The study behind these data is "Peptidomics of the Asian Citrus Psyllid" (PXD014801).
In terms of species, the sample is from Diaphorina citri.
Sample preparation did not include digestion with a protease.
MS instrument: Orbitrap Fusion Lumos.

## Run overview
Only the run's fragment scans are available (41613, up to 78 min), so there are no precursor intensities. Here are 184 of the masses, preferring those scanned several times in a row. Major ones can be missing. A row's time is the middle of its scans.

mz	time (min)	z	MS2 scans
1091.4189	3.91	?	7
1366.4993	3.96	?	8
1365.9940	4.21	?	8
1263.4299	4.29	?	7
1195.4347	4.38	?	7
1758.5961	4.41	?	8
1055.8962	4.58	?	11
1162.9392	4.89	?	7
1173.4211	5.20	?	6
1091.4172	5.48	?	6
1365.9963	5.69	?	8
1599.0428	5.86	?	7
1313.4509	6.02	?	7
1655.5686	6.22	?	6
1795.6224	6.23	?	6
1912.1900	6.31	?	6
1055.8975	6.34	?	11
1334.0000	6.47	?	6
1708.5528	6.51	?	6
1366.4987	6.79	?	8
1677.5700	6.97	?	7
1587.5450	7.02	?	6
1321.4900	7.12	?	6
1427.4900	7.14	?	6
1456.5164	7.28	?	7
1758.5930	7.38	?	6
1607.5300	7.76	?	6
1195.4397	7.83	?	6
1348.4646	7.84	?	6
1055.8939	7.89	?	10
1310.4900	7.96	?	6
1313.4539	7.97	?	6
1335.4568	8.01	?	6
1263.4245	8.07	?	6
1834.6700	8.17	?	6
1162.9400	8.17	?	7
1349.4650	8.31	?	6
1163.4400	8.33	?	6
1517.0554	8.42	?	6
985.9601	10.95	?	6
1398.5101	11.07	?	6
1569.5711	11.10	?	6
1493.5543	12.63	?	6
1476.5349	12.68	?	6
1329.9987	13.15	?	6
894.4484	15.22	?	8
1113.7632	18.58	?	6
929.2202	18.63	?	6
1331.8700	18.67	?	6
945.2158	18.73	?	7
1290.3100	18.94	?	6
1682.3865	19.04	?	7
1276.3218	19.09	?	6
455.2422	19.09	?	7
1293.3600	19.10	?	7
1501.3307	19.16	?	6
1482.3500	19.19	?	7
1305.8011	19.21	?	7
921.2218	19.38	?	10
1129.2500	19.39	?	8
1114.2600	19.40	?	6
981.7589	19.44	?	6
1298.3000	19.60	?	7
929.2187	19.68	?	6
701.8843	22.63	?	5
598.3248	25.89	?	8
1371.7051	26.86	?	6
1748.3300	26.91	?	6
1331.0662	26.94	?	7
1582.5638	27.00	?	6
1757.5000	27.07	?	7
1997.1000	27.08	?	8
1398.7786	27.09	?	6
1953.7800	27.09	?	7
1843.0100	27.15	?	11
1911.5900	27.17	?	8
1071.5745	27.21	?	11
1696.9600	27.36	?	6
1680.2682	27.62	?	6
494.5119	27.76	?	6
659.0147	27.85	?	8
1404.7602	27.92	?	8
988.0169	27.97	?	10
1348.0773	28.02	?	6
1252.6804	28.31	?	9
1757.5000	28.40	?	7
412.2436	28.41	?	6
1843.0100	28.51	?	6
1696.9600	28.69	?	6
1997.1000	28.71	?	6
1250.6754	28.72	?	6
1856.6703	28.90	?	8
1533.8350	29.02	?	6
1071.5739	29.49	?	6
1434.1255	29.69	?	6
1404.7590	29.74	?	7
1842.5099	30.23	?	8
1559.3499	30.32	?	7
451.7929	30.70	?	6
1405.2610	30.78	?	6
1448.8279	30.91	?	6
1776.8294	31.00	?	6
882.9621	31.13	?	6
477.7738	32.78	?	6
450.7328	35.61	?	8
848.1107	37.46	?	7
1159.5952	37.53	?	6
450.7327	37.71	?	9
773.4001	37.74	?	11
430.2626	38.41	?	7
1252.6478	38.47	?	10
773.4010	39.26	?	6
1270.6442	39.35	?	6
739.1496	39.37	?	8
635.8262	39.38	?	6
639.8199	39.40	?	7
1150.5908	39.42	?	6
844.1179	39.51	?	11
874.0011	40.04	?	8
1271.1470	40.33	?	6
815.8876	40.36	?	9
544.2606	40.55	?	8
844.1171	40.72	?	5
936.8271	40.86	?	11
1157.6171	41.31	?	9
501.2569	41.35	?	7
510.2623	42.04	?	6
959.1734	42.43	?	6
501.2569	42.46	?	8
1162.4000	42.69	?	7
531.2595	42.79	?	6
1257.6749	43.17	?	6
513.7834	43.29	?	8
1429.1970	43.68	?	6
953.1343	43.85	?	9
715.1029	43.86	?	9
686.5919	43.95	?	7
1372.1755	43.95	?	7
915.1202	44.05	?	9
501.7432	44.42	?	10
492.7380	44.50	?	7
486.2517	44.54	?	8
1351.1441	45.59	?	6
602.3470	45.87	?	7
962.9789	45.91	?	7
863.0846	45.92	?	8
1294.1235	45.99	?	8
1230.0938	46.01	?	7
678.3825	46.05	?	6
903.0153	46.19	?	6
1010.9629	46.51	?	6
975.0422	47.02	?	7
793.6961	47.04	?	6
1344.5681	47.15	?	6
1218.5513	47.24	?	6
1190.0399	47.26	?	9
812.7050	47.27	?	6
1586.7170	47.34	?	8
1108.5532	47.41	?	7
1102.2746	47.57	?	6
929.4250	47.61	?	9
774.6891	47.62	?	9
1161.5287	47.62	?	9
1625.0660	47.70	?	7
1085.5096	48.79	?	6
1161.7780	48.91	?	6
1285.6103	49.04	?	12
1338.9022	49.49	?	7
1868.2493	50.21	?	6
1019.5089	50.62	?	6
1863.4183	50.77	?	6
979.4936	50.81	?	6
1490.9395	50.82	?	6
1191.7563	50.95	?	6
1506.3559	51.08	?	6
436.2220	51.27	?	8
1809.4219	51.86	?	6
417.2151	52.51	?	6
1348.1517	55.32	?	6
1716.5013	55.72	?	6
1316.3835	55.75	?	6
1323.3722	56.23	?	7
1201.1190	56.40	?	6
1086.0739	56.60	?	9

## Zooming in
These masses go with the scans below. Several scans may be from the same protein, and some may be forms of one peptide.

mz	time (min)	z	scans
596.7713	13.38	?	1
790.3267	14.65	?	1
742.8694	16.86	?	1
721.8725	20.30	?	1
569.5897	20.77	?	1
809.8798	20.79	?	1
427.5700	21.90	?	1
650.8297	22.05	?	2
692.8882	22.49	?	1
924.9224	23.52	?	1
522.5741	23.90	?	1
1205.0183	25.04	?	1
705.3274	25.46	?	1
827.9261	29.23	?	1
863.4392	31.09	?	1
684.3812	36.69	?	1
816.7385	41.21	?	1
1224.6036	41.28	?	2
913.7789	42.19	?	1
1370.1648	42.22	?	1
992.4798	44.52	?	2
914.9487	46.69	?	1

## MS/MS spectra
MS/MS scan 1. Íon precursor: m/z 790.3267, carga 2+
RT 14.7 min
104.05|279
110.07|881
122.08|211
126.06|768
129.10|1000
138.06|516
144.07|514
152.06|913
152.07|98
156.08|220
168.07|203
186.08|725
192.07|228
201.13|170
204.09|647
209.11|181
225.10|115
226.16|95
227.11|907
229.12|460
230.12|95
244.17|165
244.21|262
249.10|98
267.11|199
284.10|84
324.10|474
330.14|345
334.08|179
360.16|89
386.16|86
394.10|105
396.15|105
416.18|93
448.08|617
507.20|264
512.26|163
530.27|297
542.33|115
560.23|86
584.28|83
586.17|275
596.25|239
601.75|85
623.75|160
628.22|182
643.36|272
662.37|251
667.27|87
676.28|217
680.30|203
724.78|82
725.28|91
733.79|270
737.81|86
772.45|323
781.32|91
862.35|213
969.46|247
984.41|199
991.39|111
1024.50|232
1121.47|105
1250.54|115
Sequence: IDMTQEHEHEHSS
Conf.: 99%
Explained peaks: 104.05 is imm(M), 110.07 is imm(H), 201.13 is a2, 229.12 is b2, 330.14 is y3, 360.16 is b3, 396.15 is internal EHE, 560.23 is y9++, 596.25 is y5, 601.75 is y10-H2O++, 667.27 is y11-H2O++, 676.28 is y11++, 724.78 is y12-H2O++, 725.28 is y6, 733.79 is y12++, 737.81 is b12++, 781.32 is precursor-H2O++, 862.35 is y7, 984.41 is b8, 991.39 is y8, 1121.47 is b9, 1250.54 is b10

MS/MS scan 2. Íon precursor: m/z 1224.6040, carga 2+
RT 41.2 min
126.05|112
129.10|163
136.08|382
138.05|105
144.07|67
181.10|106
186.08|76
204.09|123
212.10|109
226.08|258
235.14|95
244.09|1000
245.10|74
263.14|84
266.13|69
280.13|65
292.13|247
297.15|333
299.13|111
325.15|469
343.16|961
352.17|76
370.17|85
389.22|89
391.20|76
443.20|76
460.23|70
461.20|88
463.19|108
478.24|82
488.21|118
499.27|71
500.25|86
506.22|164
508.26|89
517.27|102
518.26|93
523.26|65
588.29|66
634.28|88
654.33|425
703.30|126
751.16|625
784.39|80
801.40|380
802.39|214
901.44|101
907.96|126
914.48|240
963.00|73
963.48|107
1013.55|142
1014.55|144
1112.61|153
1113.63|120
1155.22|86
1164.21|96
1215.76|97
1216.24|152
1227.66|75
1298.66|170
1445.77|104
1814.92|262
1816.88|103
Sequence: ENVYQPNSAFADVVIFHQNKQ
Conf.: 99%
Explained peaks: 136.08 is imm(Y), 212.10 is internal PN, 226.08 is b2-H2O, 235.14 is internal VY-CO, 244.09 is b2, 263.14 is internal VY, 292.13 is internal YQ, 299.13 is internal PNS, 325.15 is b3-H2O, 343.16 is b3, 370.17 is internal PNSA, 389.22 is y3, 488.21 is b4-H2O, 499.27 is y4-H2O, 500.25 is y4-NH3, 506.22 is b4, 508.26 is internal HQNK, 517.27 is y4, 634.28 is b5, 654.33 is y5, 801.40 is y6, 907.96 is y16++, 914.48 is y7, 963.00 is y17-H2O++, 963.48 is y17-NH3++, 1013.55 is y8, 1014.55 is y8 isotope, 1112.61 is y9, 1227.66 is y10, 1298.66 is y11, 1445.77 is y12, 1814.92 is y16

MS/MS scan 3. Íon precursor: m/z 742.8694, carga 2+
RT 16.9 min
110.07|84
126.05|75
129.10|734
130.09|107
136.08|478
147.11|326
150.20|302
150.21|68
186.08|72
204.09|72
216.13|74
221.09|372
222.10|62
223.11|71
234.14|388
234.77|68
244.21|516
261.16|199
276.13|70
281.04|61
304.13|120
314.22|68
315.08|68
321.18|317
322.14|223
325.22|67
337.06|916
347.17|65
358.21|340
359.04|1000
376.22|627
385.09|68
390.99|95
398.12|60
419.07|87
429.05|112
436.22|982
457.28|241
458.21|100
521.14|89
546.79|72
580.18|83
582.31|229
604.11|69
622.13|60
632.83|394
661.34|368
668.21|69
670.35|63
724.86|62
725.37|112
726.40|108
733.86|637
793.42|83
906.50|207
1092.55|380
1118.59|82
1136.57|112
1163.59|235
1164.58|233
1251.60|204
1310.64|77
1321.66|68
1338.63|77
Sequence: YGTAGELRTSGASSK
Conf.: 99%
Explained peaks: 129.10 is y1-H2O, 130.09 is y1-NH3, 136.08 is imm(Y), 147.11 is y1, 216.13 is y2-H2O, 221.09 is b2, 234.14 is y2, 304.13 is b3-H2O, 321.18 is y3, 322.14 is b3, 546.79 is y11++, 582.31 is y12++, 632.83 is y13++, 661.34 is y14++, 733.86 is precursor-H2O++, 793.42 is y8, 906.50 is y9, 1092.55 is y11, 1136.57 is a12, 1163.59 is y12, 1164.58 is b12, 1251.60 is b13, 1321.66 is y14, 1338.63 is b14

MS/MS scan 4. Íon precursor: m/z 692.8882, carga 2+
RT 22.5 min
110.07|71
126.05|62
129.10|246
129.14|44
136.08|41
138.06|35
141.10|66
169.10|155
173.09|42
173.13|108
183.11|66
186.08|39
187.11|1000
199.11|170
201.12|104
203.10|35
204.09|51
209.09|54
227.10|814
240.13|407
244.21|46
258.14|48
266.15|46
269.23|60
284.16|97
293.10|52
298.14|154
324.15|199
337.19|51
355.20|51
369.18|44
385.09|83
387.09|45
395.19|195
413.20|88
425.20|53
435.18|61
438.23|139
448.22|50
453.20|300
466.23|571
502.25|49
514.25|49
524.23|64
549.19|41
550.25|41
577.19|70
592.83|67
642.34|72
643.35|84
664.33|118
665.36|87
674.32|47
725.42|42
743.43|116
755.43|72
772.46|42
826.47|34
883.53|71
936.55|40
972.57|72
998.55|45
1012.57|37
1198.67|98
Sequence: VTTAEKIKTPEPA
Conf.: 99%
Explained peaks: 169.10 is y2-H2O, 173.13 is a2, 183.11 is b2-H2O, 187.11 is y2, 201.12 is b2, 284.16 is b3-H2O, 298.14 is y3-H2O, 324.15 is internal PEP, 355.20 is b4-H2O, 395.19 is y4-H2O, 413.20 is y4, 425.20 is internal TPEP, 502.25 is b5, 514.25 is y5, 592.83 is y11++, 642.34 is y6, 643.35 is y12++, 725.42 is b7-H2O, 743.43 is b7, 755.43 is y7, 883.53 is y8, 972.57 is b9, 1012.57 is y9, 1198.67 is b11

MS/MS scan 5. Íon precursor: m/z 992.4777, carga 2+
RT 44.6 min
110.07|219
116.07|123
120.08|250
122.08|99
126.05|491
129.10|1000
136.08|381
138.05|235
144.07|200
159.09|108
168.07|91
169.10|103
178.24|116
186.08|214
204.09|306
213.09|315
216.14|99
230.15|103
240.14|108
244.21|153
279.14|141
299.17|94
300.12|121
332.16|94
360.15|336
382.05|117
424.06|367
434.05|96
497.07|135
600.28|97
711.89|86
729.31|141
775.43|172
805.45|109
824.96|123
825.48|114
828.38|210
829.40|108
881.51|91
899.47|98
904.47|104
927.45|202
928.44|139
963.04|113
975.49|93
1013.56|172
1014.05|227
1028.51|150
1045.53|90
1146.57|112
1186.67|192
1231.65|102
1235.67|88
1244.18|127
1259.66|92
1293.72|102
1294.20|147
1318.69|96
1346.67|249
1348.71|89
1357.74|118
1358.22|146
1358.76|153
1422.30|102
Sequence: SSIRSMLENQLSPDFYP
Conf.: 90%
Explained peaks: 116.07 is y1, 120.08 is imm(F), 136.08 is imm(Y), 279.14 is y2, 775.43 is b7, 904.47 is b8, 1146.57 is b10, 1259.66 is b11, 1318.69 is a12, 1346.67 is b12

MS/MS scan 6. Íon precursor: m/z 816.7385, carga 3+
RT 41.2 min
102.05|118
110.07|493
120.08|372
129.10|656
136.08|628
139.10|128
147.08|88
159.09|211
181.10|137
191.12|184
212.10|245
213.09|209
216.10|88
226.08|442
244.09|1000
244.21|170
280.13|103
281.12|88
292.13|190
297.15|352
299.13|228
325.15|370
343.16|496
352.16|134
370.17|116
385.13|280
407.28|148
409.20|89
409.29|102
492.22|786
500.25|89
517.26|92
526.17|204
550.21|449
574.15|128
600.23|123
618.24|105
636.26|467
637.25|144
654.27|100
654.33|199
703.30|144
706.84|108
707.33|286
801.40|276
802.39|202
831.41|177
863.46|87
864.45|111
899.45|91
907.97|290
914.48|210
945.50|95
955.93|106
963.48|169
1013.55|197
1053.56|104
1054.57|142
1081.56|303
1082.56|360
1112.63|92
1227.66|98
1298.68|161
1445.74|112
The same neutral mass as scan 2, at another charge and at about the same time. Shared peaks include scan 2's y5, y6, y7, y8, y9, y10, y11 and y16++.
Sequence: ENVYQPNSAFADVVIFHQNKQ
Conf.: 99%
Explained peaks: 102.05 is a1, 110.07 is imm(H), 120.08 is imm(F), 136.08 is imm(Y), 147.08 is y1, 212.10 is internal PN, 216.10 is a2, 226.08 is b2-H2O, 244.09 is b2, 281.12 is internal PNS-H2O, 292.13 is internal YQ, 299.13 is internal PNS, 325.15 is b3-H2O, 343.16 is b3, 370.17 is internal PNSA, 500.25 is y4-NH3, 654.33 is y5, 801.40 is y6, 899.45 is y16-NH3++, 907.97 is y16++, 914.48 is y7, 963.48 is y17-NH3++, 1013.55 is y8, 1112.63 is y9, 1227.66 is y10, 1298.68 is y11

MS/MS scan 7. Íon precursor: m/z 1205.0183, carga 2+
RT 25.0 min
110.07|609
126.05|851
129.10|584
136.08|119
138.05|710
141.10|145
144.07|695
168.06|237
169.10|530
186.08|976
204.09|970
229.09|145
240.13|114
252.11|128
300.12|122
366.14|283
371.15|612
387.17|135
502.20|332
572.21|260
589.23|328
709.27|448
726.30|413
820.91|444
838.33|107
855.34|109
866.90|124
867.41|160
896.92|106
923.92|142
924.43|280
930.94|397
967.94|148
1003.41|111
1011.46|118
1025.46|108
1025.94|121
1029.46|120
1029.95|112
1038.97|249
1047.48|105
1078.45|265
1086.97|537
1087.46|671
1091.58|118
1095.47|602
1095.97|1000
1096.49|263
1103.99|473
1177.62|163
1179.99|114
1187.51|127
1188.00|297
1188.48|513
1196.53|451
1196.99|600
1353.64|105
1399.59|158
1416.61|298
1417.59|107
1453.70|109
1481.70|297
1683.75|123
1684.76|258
Sequence: SDPAMSYQIGRNAYEHNNNNN
Conf.: 90%
Explained peaks: 110.07 is imm(H), 136.08 is imm(Y), 229.09 is y2-H2O, 300.12 is b3, 371.15 is b4, 387.17 is internal PAMS, 502.20 is b5, 572.21 is y5-NH3, 589.23 is b6, 709.27 is y6-NH3, 726.30 is y6, 855.34 is y7, 967.94 is b17++, 1095.47 is y19-NH3++, 1095.97 is y19-NH3++ isotope, 1103.99 is y19++, 1399.59 is y12-NH3, 1416.61 is y12, 1683.75 is b15

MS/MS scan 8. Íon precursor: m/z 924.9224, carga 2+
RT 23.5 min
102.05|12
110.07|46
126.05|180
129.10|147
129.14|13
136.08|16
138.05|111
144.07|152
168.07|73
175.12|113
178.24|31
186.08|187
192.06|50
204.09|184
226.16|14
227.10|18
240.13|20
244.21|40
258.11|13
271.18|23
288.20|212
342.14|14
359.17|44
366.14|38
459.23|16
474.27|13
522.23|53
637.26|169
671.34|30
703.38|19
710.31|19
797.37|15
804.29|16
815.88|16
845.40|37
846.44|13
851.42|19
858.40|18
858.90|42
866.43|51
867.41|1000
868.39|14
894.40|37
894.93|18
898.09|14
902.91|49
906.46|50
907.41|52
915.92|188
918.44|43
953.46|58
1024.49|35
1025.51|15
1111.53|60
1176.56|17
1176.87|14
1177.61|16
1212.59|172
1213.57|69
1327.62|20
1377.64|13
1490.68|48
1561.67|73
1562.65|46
Sequence: DSRYDTSASYGTAGELR
Conf.: 99%
Explained peaks: 102.05 is imm(E), 136.08 is imm(Y), 175.12 is y1, 258.11 is internal AGE, 271.18 is y2-NH3, 288.20 is y2, 342.14 is b3-NH3, 359.17 is b3, 474.27 is y4, 522.23 is b4, 637.26 is b5, 703.38 is y7, 858.40 is y16-H2O++, 858.90 is y16-NH3++, 866.43 is y8, 867.41 is y16++, 915.92 is precursor-H2O++, 953.46 is y9, 1024.49 is y10, 1111.53 is y11, 1212.59 is y12, 1327.62 is y13, 1490.68 is y14

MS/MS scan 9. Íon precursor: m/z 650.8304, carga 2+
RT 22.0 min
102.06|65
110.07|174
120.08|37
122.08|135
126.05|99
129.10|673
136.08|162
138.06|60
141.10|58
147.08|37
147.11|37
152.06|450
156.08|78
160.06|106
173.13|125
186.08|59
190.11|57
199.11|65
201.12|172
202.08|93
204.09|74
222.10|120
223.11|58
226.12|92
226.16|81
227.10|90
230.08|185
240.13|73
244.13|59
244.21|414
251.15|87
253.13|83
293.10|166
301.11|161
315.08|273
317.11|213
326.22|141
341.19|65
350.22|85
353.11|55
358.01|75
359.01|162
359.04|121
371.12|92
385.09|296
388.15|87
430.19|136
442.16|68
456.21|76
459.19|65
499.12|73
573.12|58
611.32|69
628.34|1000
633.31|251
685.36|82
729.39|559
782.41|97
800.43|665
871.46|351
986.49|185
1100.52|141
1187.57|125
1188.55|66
Sequence: LSNDAATPNRLE
Conf.: 99%
Explained peaks: 102.06 is imm(E), 173.13 is a2, 201.12 is b2, 226.12 is internal AAT-H2O, 244.13 is internal AAT, 301.11 is internal NDA, 317.11 is internal SND, 388.15 is internal SNDA, 430.19 is b4, 611.32 is y5-NH3, 628.34 is y5, 729.39 is y6, 782.41 is y7-H2O, 800.43 is y7, 871.46 is y8, 986.49 is y9, 1100.52 is y10, 1187.57 is y11

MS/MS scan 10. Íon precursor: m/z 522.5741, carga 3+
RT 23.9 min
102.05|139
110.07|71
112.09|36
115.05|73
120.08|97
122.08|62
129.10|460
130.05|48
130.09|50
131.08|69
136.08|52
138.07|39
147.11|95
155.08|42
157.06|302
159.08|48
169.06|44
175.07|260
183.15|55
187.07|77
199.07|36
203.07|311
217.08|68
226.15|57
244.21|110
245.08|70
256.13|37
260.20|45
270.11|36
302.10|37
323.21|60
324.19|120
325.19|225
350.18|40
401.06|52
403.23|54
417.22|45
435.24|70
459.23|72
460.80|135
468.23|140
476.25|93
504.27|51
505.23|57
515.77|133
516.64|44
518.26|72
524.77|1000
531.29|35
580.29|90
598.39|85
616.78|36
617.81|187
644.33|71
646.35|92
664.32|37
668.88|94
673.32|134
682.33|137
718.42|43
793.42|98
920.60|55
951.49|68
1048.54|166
Sequence: SDEGEPGTFKDRDI
Conf.: 99%
Explained peaks: 102.05 is imm(E), 112.09 is imm(R-NH3), 120.08 is imm(F), 131.08 is internal GT-CO, 155.08 is internal PG, 159.08 is internal GT, 169.06 is internal EG-H2O, 175.07 is a2, 187.07 is internal EG, 203.07 is b2, 217.08 is internal DE-CO, 245.08 is internal DE, 256.13 is internal PGT, 302.10 is internal DEG, 403.23 is y3, 476.25 is y8++, 515.77 is y9-H2O++, 518.26 is y4, 524.77 is y9++, 580.29 is y10-H2O++, 617.81 is y11++, 646.35 is y5, 673.32 is y12-H2O++, 682.33 is y12++, 793.42 is y6, 951.49 is y8, 1048.54 is y9

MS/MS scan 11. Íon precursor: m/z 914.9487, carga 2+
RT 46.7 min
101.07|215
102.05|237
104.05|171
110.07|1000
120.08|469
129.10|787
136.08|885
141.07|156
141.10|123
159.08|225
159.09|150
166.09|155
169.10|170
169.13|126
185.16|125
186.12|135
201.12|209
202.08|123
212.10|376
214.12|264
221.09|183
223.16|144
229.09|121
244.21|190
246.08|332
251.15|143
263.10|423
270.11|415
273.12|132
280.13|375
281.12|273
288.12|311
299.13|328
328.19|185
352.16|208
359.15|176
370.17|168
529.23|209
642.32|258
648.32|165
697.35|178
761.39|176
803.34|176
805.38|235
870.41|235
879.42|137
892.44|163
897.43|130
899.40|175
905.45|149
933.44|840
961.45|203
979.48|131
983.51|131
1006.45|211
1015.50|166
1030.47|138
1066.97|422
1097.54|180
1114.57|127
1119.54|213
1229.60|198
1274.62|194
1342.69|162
Sequence: ASEAPVGEHQIMSLVNF
Conf.: 99%
Explained peaks: 101.07 is imm(Q), 102.05 is imm(E), 104.05 is imm(M), 110.07 is imm(H), 120.08 is imm(F), 141.07 is b2-H2O, 159.08 is b2, 166.09 is y1, 263.10 is y2-NH3, 270.11 is b3-H2O, 280.13 is y2, 288.12 is b3, 359.15 is b4, 870.41 is y16-H2O++, 879.42 is y16++, 1006.45 is b10, 1119.54 is b11, 1274.62 is y11

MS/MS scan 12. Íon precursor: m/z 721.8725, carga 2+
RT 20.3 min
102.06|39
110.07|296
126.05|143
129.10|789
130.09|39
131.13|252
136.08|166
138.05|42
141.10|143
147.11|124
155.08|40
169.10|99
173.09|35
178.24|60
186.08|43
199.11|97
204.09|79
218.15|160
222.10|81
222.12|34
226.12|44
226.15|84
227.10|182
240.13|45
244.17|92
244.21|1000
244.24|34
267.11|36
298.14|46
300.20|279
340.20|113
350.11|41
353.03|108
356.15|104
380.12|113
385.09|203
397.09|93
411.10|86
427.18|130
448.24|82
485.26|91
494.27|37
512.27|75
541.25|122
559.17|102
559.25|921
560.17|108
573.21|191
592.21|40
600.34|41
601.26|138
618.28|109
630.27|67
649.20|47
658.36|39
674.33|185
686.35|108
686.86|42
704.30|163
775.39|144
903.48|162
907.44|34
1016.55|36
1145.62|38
Sequence: APEEIKTPETEAK
Conf.: 99%
Explained peaks: 102.06 is imm(E), 129.10 is y1-H2O, 130.09 is y1-NH3, 141.10 is a2, 147.11 is y1, 169.10 is b2, 218.15 is y2, 298.14 is b3, 427.18 is b4, 448.24 is y4, 674.33 is y6, 686.35 is y12++, 775.39 is y7, 903.48 is y8, 1016.55 is y9, 1145.62 is y10

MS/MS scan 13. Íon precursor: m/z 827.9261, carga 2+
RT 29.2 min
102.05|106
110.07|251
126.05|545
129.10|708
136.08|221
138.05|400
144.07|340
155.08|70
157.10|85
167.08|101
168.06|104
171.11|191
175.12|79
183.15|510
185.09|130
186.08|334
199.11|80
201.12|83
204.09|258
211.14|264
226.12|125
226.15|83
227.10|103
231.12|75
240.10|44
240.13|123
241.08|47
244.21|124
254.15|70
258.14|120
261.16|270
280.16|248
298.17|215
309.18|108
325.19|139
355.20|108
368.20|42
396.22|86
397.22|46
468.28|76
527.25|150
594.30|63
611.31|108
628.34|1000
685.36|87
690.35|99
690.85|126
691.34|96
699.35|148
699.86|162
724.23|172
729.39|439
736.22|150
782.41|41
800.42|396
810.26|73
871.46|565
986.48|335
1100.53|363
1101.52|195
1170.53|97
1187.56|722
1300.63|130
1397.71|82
Compared with scan 9, the neutral mass is about 354.19 Da heavier. Recurring here: that scan's y5, y6, y7, y8, y9, y10 and y11.
Sequence: LGSPLSNDAATPNRLE
Conf.: 99%
Explained peaks: 102.05 is imm(E), 157.10 is internal SP-CO, 167.08 is internal SP-H2O, 171.11 is b2, 183.15 is internal PL-CO, 185.09 is internal SP, 199.11 is internal TP, 201.12 is internal LS, 211.14 is internal PL, 240.13 is b3-H2O, 258.14 is b3, 280.16 is internal SPL-H2O, 298.17 is internal SPL, 355.20 is b4, 368.20 is internal PNR, 468.28 is b5, 527.25 is internal PLSND, 611.31 is y5-NH3, 628.34 is y5, 690.35 is y13-H2O++, 690.85 is y13-NH3++, 699.35 is y13++, 729.39 is y6, 782.41 is y7-H2O, 800.42 is y7, 871.46 is y8, 986.48 is y9, 1100.53 is y10, 1170.53 is y11-NH3, 1187.56 is y11, 1300.63 is y12, 1397.71 is y13

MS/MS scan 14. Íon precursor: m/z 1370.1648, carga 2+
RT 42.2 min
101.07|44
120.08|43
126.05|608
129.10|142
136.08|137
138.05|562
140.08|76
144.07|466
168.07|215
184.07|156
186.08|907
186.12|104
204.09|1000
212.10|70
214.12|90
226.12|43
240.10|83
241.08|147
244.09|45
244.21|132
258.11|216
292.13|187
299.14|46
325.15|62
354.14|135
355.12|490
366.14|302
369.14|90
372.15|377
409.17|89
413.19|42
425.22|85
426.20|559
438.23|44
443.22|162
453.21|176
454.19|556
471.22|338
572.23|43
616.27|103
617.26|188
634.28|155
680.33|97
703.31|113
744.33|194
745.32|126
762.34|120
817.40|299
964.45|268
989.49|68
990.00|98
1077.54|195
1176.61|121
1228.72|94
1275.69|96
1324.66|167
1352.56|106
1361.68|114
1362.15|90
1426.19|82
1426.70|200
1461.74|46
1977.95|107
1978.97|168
Sequence: QENVYQPNSAFADVVIFHQNKQY
Conf.: 99%
Explained peaks: 101.07 is a1, 120.08 is imm(F), 136.08 is imm(Y), 240.10 is b2-H2O, 241.08 is b2-NH3, 258.11 is b2, 292.13 is y2-H2O, 299.14 is internal PNS, 354.14 is b3-H2O, 355.12 is b3-NH3, 372.15 is b3, 413.19 is internal FHQ, 438.23 is y3, 443.22 is a4, 453.21 is b4-H2O, 454.19 is b4-NH3, 471.22 is b4, 616.27 is b5-H2O, 617.26 is b5-NH3, 634.28 is b5, 680.33 is y5, 744.33 is b6-H2O, 745.32 is b6-NH3, 762.34 is b6, 817.40 is y6, 964.45 is y7, 989.49 is y17++, 1077.54 is y8, 1176.61 is y9, 1275.69 is y10, 1461.74 is y12, 1977.95 is y17, 1978.97 is y17 isotope

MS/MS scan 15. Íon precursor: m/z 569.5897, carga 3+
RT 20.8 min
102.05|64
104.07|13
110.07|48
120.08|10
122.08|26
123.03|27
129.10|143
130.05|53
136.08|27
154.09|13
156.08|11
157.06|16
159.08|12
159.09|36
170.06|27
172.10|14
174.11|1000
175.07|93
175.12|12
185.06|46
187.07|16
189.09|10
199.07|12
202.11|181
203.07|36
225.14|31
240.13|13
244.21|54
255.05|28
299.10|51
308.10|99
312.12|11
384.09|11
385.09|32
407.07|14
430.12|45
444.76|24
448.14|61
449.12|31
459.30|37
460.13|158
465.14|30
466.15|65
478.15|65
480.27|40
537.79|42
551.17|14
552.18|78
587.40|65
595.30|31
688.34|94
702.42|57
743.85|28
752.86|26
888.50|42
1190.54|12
Sequence: DSEGEDDAWDKGRKV
Conf.: 99%
Explained peaks: 102.05 is imm(E), 159.09 is imm(W), 175.07 is a2, 185.06 is b2-H2O, 203.07 is b2, 444.76 is y7++, 459.30 is y4, 480.27 is y8++, 537.79 is y9++, 587.40 is y5, 595.30 is y10++, 688.34 is y12++, 702.42 is y6, 743.85 is y13-H2O++, 752.86 is y13++, 888.50 is y7

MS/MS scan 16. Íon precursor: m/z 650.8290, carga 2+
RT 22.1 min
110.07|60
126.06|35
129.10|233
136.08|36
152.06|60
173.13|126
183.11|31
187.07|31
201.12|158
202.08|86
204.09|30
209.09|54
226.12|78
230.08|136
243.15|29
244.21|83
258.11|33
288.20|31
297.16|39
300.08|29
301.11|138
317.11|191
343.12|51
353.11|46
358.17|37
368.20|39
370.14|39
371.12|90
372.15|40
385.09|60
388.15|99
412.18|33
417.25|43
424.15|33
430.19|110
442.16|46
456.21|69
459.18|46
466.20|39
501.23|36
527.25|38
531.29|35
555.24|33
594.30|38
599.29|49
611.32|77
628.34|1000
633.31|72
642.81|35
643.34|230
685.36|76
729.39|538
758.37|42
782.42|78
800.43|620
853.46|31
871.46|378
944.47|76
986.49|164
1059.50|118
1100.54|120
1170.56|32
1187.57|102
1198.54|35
Same precursor as scan 9 and at about the same time. The peaks in common include scan 9's b4, y5, y6, y7, y8, y9, y10 and y11.
Sequence: LSNDAATPNRLE
Conf.: 99%
Explained peaks: 173.13 is a2, 183.11 is b2-H2O, 187.07 is internal DA, 201.12 is b2, 202.08 is internal SN, 230.08 is internal ND, 258.11 is internal DAA, 297.16 is b3-H2O, 301.11 is internal NDA, 317.11 is internal SND, 368.20 is internal PNR, 372.15 is internal NDAA, 388.15 is internal SNDA, 412.18 is b4-H2O, 417.25 is y3, 430.19 is b4, 501.23 is b5, 531.29 is y4, 555.24 is b6-NH3, 611.32 is y5-NH3, 628.34 is y5, 729.39 is y6, 782.42 is y7-H2O, 800.43 is y7, 853.46 is y8-H2O, 871.46 is y8, 986.49 is y9, 1100.54 is y10, 1187.57 is y11

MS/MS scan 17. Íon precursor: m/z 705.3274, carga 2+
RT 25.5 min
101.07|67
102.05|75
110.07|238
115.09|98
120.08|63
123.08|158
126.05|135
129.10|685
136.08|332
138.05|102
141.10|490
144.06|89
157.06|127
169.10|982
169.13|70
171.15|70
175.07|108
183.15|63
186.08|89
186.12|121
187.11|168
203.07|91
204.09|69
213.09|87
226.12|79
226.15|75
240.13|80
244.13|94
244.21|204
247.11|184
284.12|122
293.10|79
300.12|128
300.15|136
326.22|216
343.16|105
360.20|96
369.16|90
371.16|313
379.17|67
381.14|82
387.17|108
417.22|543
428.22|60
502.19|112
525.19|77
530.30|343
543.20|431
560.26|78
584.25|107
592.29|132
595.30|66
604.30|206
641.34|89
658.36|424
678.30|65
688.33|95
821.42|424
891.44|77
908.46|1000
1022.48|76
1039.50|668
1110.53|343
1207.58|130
Compared with scan 7, this peptide measures about 999.38 Da lighter. Shared peaks include scan 7's b4 and b5. Shifted by that mass, divided by the ion's charge: that scan's y12 to 417.22 (y4 here), y19++ to 604.30 (y11++ here).
Sequence: SDPAMSYQIGRNA
Conf.: 99%
Explained peaks: 101.07 is imm(Q), 136.08 is imm(Y), 141.10 is internal PA-CO, 169.10 is internal PA, 175.07 is a2, 203.07 is b2, 213.09 is internal DP, 284.12 is internal DPA, 360.20 is y3, 371.16 is b4, 387.17 is internal PAMS, 417.22 is y4, 502.19 is b5, 530.30 is y5, 604.30 is y11++, 641.34 is y6-NH3, 658.36 is y6, 821.42 is y7, 891.44 is y8-NH3, 908.46 is y8, 1039.50 is y9, 1110.53 is y10, 1207.58 is y11

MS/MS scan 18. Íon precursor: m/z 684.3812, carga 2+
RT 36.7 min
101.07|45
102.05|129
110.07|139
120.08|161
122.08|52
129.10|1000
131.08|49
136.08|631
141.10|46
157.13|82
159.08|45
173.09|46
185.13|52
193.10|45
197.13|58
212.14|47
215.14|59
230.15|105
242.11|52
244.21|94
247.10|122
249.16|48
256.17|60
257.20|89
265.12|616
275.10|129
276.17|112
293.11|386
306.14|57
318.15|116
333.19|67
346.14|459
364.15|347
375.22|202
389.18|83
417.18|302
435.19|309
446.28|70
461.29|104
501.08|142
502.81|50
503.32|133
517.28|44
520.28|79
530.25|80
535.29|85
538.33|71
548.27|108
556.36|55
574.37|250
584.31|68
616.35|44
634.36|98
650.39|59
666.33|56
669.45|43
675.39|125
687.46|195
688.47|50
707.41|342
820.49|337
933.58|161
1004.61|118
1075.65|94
Sequence: EYAAIIGFKKLD
Conf.: 99%
Explained peaks: 102.05 is a1, 120.08 is imm(F), 136.08 is imm(Y), 157.13 is internal AI-CO, 185.13 is internal AI, 256.17 is internal AAI, 257.20 is internal KK, 265.12 is a2, 275.10 is b2-H2O, 276.17 is internal FK, 293.11 is b2, 306.14 is internal YAA, 333.19 is internal GFK, 346.14 is b3-H2O, 364.15 is b3, 375.22 is y3, 417.18 is b4-H2O, 435.19 is b4, 446.28 is internal IGFK, 461.29 is internal GFKK, 502.81 is y9++, 503.32 is y4, 520.28 is a5, 538.33 is y10++, 548.27 is b5, 650.39 is y5, 707.41 is y6, 820.49 is y7, 933.58 is y8, 1004.61 is y9, 1075.65 is y10

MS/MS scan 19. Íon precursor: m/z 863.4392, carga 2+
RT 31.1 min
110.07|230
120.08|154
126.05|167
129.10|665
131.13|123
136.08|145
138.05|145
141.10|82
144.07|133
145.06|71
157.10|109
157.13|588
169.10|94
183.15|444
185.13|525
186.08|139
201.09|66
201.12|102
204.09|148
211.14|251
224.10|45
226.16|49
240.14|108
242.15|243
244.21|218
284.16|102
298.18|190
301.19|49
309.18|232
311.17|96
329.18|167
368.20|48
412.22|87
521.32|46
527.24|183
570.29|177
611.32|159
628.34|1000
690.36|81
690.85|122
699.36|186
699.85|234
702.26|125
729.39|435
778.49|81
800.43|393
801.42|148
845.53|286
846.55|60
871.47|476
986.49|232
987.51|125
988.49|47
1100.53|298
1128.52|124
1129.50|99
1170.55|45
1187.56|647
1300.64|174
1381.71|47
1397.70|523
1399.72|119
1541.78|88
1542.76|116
Against scan 13, this peptide measures about 71.03 Da heavier. The peaks in common include scan 13's y7, y8, y9, y10, y11, y12, y13 and y13++.
Sequence: ALGSPLSNDAATPNRLE
Conf.: 99%
Explained peaks: 145.06 is internal GS, 157.13 is a2, 183.15 is internal PL-CO, 185.13 is b2, 201.12 is internal LS, 211.14 is internal PL, 242.15 is b3, 298.18 is internal SPL, 301.19 is a4, 311.17 is b4-H2O, 329.18 is b4, 368.20 is internal PNR, 527.24 is internal PLSND, 611.32 is y5-NH3, 628.34 is y5, 690.36 is y13-H2O++, 690.85 is y13-NH3++, 699.36 is y13++, 699.85 is y13++ isotope, 729.39 is y6, 800.43 is y7, 871.47 is y8, 986.49 is y9, 1100.53 is y10, 1170.55 is y11-NH3, 1187.56 is y11, 1300.64 is y12, 1397.70 is y13

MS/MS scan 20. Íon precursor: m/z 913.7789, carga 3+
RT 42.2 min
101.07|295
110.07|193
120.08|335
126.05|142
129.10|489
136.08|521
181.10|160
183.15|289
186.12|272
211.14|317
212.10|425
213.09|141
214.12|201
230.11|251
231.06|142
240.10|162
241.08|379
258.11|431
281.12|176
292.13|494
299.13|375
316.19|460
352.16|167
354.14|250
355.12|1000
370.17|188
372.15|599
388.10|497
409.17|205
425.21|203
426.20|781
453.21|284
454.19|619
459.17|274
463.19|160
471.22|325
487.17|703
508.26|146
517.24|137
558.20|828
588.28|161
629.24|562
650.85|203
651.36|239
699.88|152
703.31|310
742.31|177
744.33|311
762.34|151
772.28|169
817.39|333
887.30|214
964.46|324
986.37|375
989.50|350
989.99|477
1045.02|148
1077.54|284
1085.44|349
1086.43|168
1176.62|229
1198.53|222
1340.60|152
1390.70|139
Same neutral mass as scan 14, in a different charge state and at about the same time. Shared peaks include that scan's b3, b4, b6, y6, y7, y8, y9 and y17++.
Sequence: QENVYQPNSAFADVVIFHQNKQY
Conf.: 90%
Explained peaks: 101.07 is a1, 110.07 is imm(H), 120.08 is imm(F), 136.08 is imm(Y), 230.11 is a2, 240.10 is b2-H2O, 241.08 is b2-NH3, 258.11 is b2, 281.12 is internal PNS-H2O, 292.13 is y2-H2O, 299.13 is internal PNS, 354.14 is b3-H2O, 355.12 is b3-NH3, 370.17 is internal PNSA, 372.15 is b3, 453.21 is b4-H2O, 454.19 is b4-NH3, 471.22 is b4, 508.26 is internal HQNK, 517.24 is internal PNSAF, 588.28 is internal PNSAFA, 744.33 is b6-H2O, 762.34 is b6, 817.39 is y6, 964.46 is y7, 989.50 is y17++, 989.99 is y17++ isotope, 1045.02 is y18-NH3++, 1077.54 is y8, 1176.62 is y9, 1390.70 is y11

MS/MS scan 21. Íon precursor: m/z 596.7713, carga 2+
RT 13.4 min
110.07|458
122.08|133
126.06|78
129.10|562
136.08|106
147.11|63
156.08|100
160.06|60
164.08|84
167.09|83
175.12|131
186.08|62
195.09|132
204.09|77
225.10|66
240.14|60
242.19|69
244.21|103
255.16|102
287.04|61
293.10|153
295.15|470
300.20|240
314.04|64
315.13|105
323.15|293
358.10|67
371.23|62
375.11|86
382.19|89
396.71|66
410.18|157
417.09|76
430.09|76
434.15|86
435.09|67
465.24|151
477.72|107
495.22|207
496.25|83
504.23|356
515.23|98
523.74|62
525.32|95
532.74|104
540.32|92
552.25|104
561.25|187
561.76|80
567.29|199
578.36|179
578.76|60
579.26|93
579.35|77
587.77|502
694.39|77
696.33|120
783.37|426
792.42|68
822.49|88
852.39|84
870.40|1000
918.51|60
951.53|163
Sequence: AGGHSSEATRYG
Conf.: 99%
Explained peaks: 110.07 is imm(H), 136.08 is imm(Y), 167.09 is internal GH-CO, 195.09 is internal GH, 225.10 is internal HS, 295.15 is a4, 323.15 is b4, 382.19 is a5, 410.18 is b5, 477.72 is b10++, 495.22 is y9-H2O++, 496.25 is y4, 504.23 is y9++, 523.74 is y10-H2O++, 532.74 is y10++, 552.25 is y11-H2O++, 561.25 is y11++, 567.29 is y5, 587.77 is precursor-H2O++, 696.33 is y6, 783.37 is y7, 852.39 is y8-H2O, 870.40 is y8

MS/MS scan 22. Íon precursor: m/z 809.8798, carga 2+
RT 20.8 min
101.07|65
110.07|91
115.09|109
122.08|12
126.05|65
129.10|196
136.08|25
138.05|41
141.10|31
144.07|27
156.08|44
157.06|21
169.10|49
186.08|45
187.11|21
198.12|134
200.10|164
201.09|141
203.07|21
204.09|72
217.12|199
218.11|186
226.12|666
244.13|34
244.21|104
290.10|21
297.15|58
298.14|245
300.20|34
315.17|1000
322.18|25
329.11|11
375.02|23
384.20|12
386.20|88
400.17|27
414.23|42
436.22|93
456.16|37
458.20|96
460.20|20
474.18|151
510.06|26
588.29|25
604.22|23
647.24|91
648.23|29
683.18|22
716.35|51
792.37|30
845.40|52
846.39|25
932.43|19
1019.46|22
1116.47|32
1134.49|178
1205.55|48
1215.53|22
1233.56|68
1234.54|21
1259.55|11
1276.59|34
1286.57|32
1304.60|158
Sequence: KLGDSSQESSDVAPQA
Conf.: 99%
Explained peaks: 101.07 is imm(Q), 141.10 is internal AP-CO, 169.10 is internal AP, 198.12 is internal PQ-CO, 200.10 is y2-H2O, 201.09 is y2-NH3, 203.07 is internal DS, 218.11 is y2, 226.12 is internal PQ, 290.10 is internal DSS, 297.15 is y3-H2O, 298.14 is y3-NH3, 315.17 is y3, 386.20 is y4, 414.23 is b4, 458.20 is b9-NH3++, 588.29 is b6, 716.35 is b7, 845.40 is b8, 932.43 is b9, 1019.46 is b10, 1116.47 is b11-H2O, 1134.49 is b11, 1233.56 is b12, 1286.57 is b13-H2O, 1304.60 is b13

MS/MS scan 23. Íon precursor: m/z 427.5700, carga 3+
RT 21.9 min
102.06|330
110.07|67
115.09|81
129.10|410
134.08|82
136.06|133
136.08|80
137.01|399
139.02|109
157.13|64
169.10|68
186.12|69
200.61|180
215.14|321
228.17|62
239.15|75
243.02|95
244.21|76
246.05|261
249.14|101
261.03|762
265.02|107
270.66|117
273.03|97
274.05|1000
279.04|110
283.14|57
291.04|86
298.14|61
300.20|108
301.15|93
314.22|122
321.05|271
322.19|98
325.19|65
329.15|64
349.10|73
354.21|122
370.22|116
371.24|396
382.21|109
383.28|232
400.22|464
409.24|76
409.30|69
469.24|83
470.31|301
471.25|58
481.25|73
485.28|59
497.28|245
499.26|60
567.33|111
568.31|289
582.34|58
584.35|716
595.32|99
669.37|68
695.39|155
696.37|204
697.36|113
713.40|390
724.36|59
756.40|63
Sequence: VKGDPAENVRPV
Conf.: 99%
Explained peaks: 102.06 is imm(E), 186.12 is y3++, 200.61 is b4++, 215.14 is y2, 228.17 is b2, 249.14 is b5++, 298.14 is internal PAE, 301.15 is internal KGD, 354.21 is y3-NH3, 370.22 is internal NVR, 371.24 is y3, 382.21 is b4-H2O, 400.22 is b4, 470.31 is y4, 497.28 is b5, 499.26 is internal ENVR, 567.33 is y5-NH3, 568.31 is b6, 584.35 is y5, 695.39 is y6-H2O, 696.37 is y6-NH3, 697.36 is b7, 713.40 is y6

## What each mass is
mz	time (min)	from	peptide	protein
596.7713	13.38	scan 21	AGGHSSEATRYG	Uncharacterized protein LOC103523210 (A0A1S3DR14)
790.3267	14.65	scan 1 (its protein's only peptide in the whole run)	IDMTQEHEHEHSS	Uncharacterized protein LOC103507496 (A0A3Q0IPB3) (rests on one peptide)
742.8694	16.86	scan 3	YGTAGELRTSGASSK	Uncharacterized protein LOC103523210 (A0A1S3DR14)
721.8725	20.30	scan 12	APEEIKTPETEAK	Uncharacterized protein LOC103506519 (A0A3Q0IM19)
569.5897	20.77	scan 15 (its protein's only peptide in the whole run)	DSEGEDDAWDKGRKV	Transcription initiation factor TFIID subunit 1-like (A0A1S3DE51) (rests on one peptide)
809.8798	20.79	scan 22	KLGDSSQESSDVAPQA	Uncharacterized protein LOC103523210 (A0A1S3DR14)
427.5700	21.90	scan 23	VKGDPAENVRPV	Dormancy-associated protein 2-like isoform X1 (A0A1S3DC73)
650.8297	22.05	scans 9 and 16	LSNDAATPNRLE	Glycine-rich cell wall structural protein 1.0-like (A0A1S3CV22)
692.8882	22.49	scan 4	VTTAEKIKTPEPA	Uncharacterized protein LOC103506519 (A0A3Q0IM19)
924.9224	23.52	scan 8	DSRYDTSASYGTAGELR	Uncharacterized protein LOC103523210 (A0A1S3DR14)
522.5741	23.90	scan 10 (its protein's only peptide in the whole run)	SDEGEPGTFKDRDI	NADH dehydrogenase [ubiquinone] flavoprotein 1, mitochondrial (A0A1S3DHN8) (rests on one peptide)
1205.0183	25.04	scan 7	SDPAMSYQIGRNAYEHNNNNN	Short neuropeptide F-like (A0A1S3DKV2)
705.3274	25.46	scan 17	SDPAMSYQIGRNA	Short neuropeptide F-like (A0A1S3DKV2)
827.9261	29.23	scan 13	LGSPLSNDAATPNRLE	Glycine-rich cell wall structural protein 1.0-like (A0A1S3CV22)
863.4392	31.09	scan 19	ALGSPLSNDAATPNRLE	Glycine-rich cell wall structural protein 1.0-like (A0A1S3CV22)
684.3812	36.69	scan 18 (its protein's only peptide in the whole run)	EYAAIIGFKKLD	Small ribosomal subunit protein uS14 (A0A1S3DF00) (rests on one peptide)
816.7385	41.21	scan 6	ENVYQPNSAFADVVIFHQNKQ	LOW QUALITY PROTEIN: homeobox protein 2-like (A0A3Q0J9Q9)
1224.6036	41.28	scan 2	ENVYQPNSAFADVVIFHQNKQ	LOW QUALITY PROTEIN: homeobox protein 2-like (A0A3Q0J9Q9)
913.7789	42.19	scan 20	QENVYQPNSAFADVVIFHQNKQY	LOW QUALITY PROTEIN: homeobox protein 2-like (A0A3Q0J9Q9)
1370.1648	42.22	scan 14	QENVYQPNSAFADVVIFHQNKQY	LOW QUALITY PROTEIN: homeobox protein 2-like (A0A3Q0J9Q9)
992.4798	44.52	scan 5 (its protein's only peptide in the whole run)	SSIRSMLENQLSPDFYP	Neuropeptide NTL (A0A2U9PFR7) (rests on one peptide)
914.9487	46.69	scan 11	ASEAPVGEHQIMSLVNF	Uncharacterized protein LOC113470385 (A0A3Q0JCA4)

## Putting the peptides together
- Scans 2, 6, 14 and 20: 2 peptides of LOW QUALITY PROTEIN: homeobox protein 2-like (LOC108253070, A0A3Q0J9Q9). These scans cover residues 134-156 of its 1155 residues.
- Scans 3, 8, 21 and 22: 4 peptides of Uncharacterized protein LOC103523210 (LOC103523210, A0A1S3DR14). These scans cover residues 33-83 of its 117 residues.
- Scans 4 and 12: 2 peptides of Uncharacterized protein LOC103506519 (LOC103506519, A0A3Q0IM19). These scans cover residues 1208-1220 and 1318-1330 of its 1599 residues.
- Scans 7 and 17: 2 peptides of Short neuropeptide F-like (LOC103520612, A0A1S3DKV2). These scans cover residues 78-98 of its 110 residues.
- Scans 9, 13, 16 and 19: 3 peptides of Glycine-rich cell wall structural protein 1.0-like (LOC103505801, A0A1S3CV22). These scans cover residues 12-28 of its 265 residues.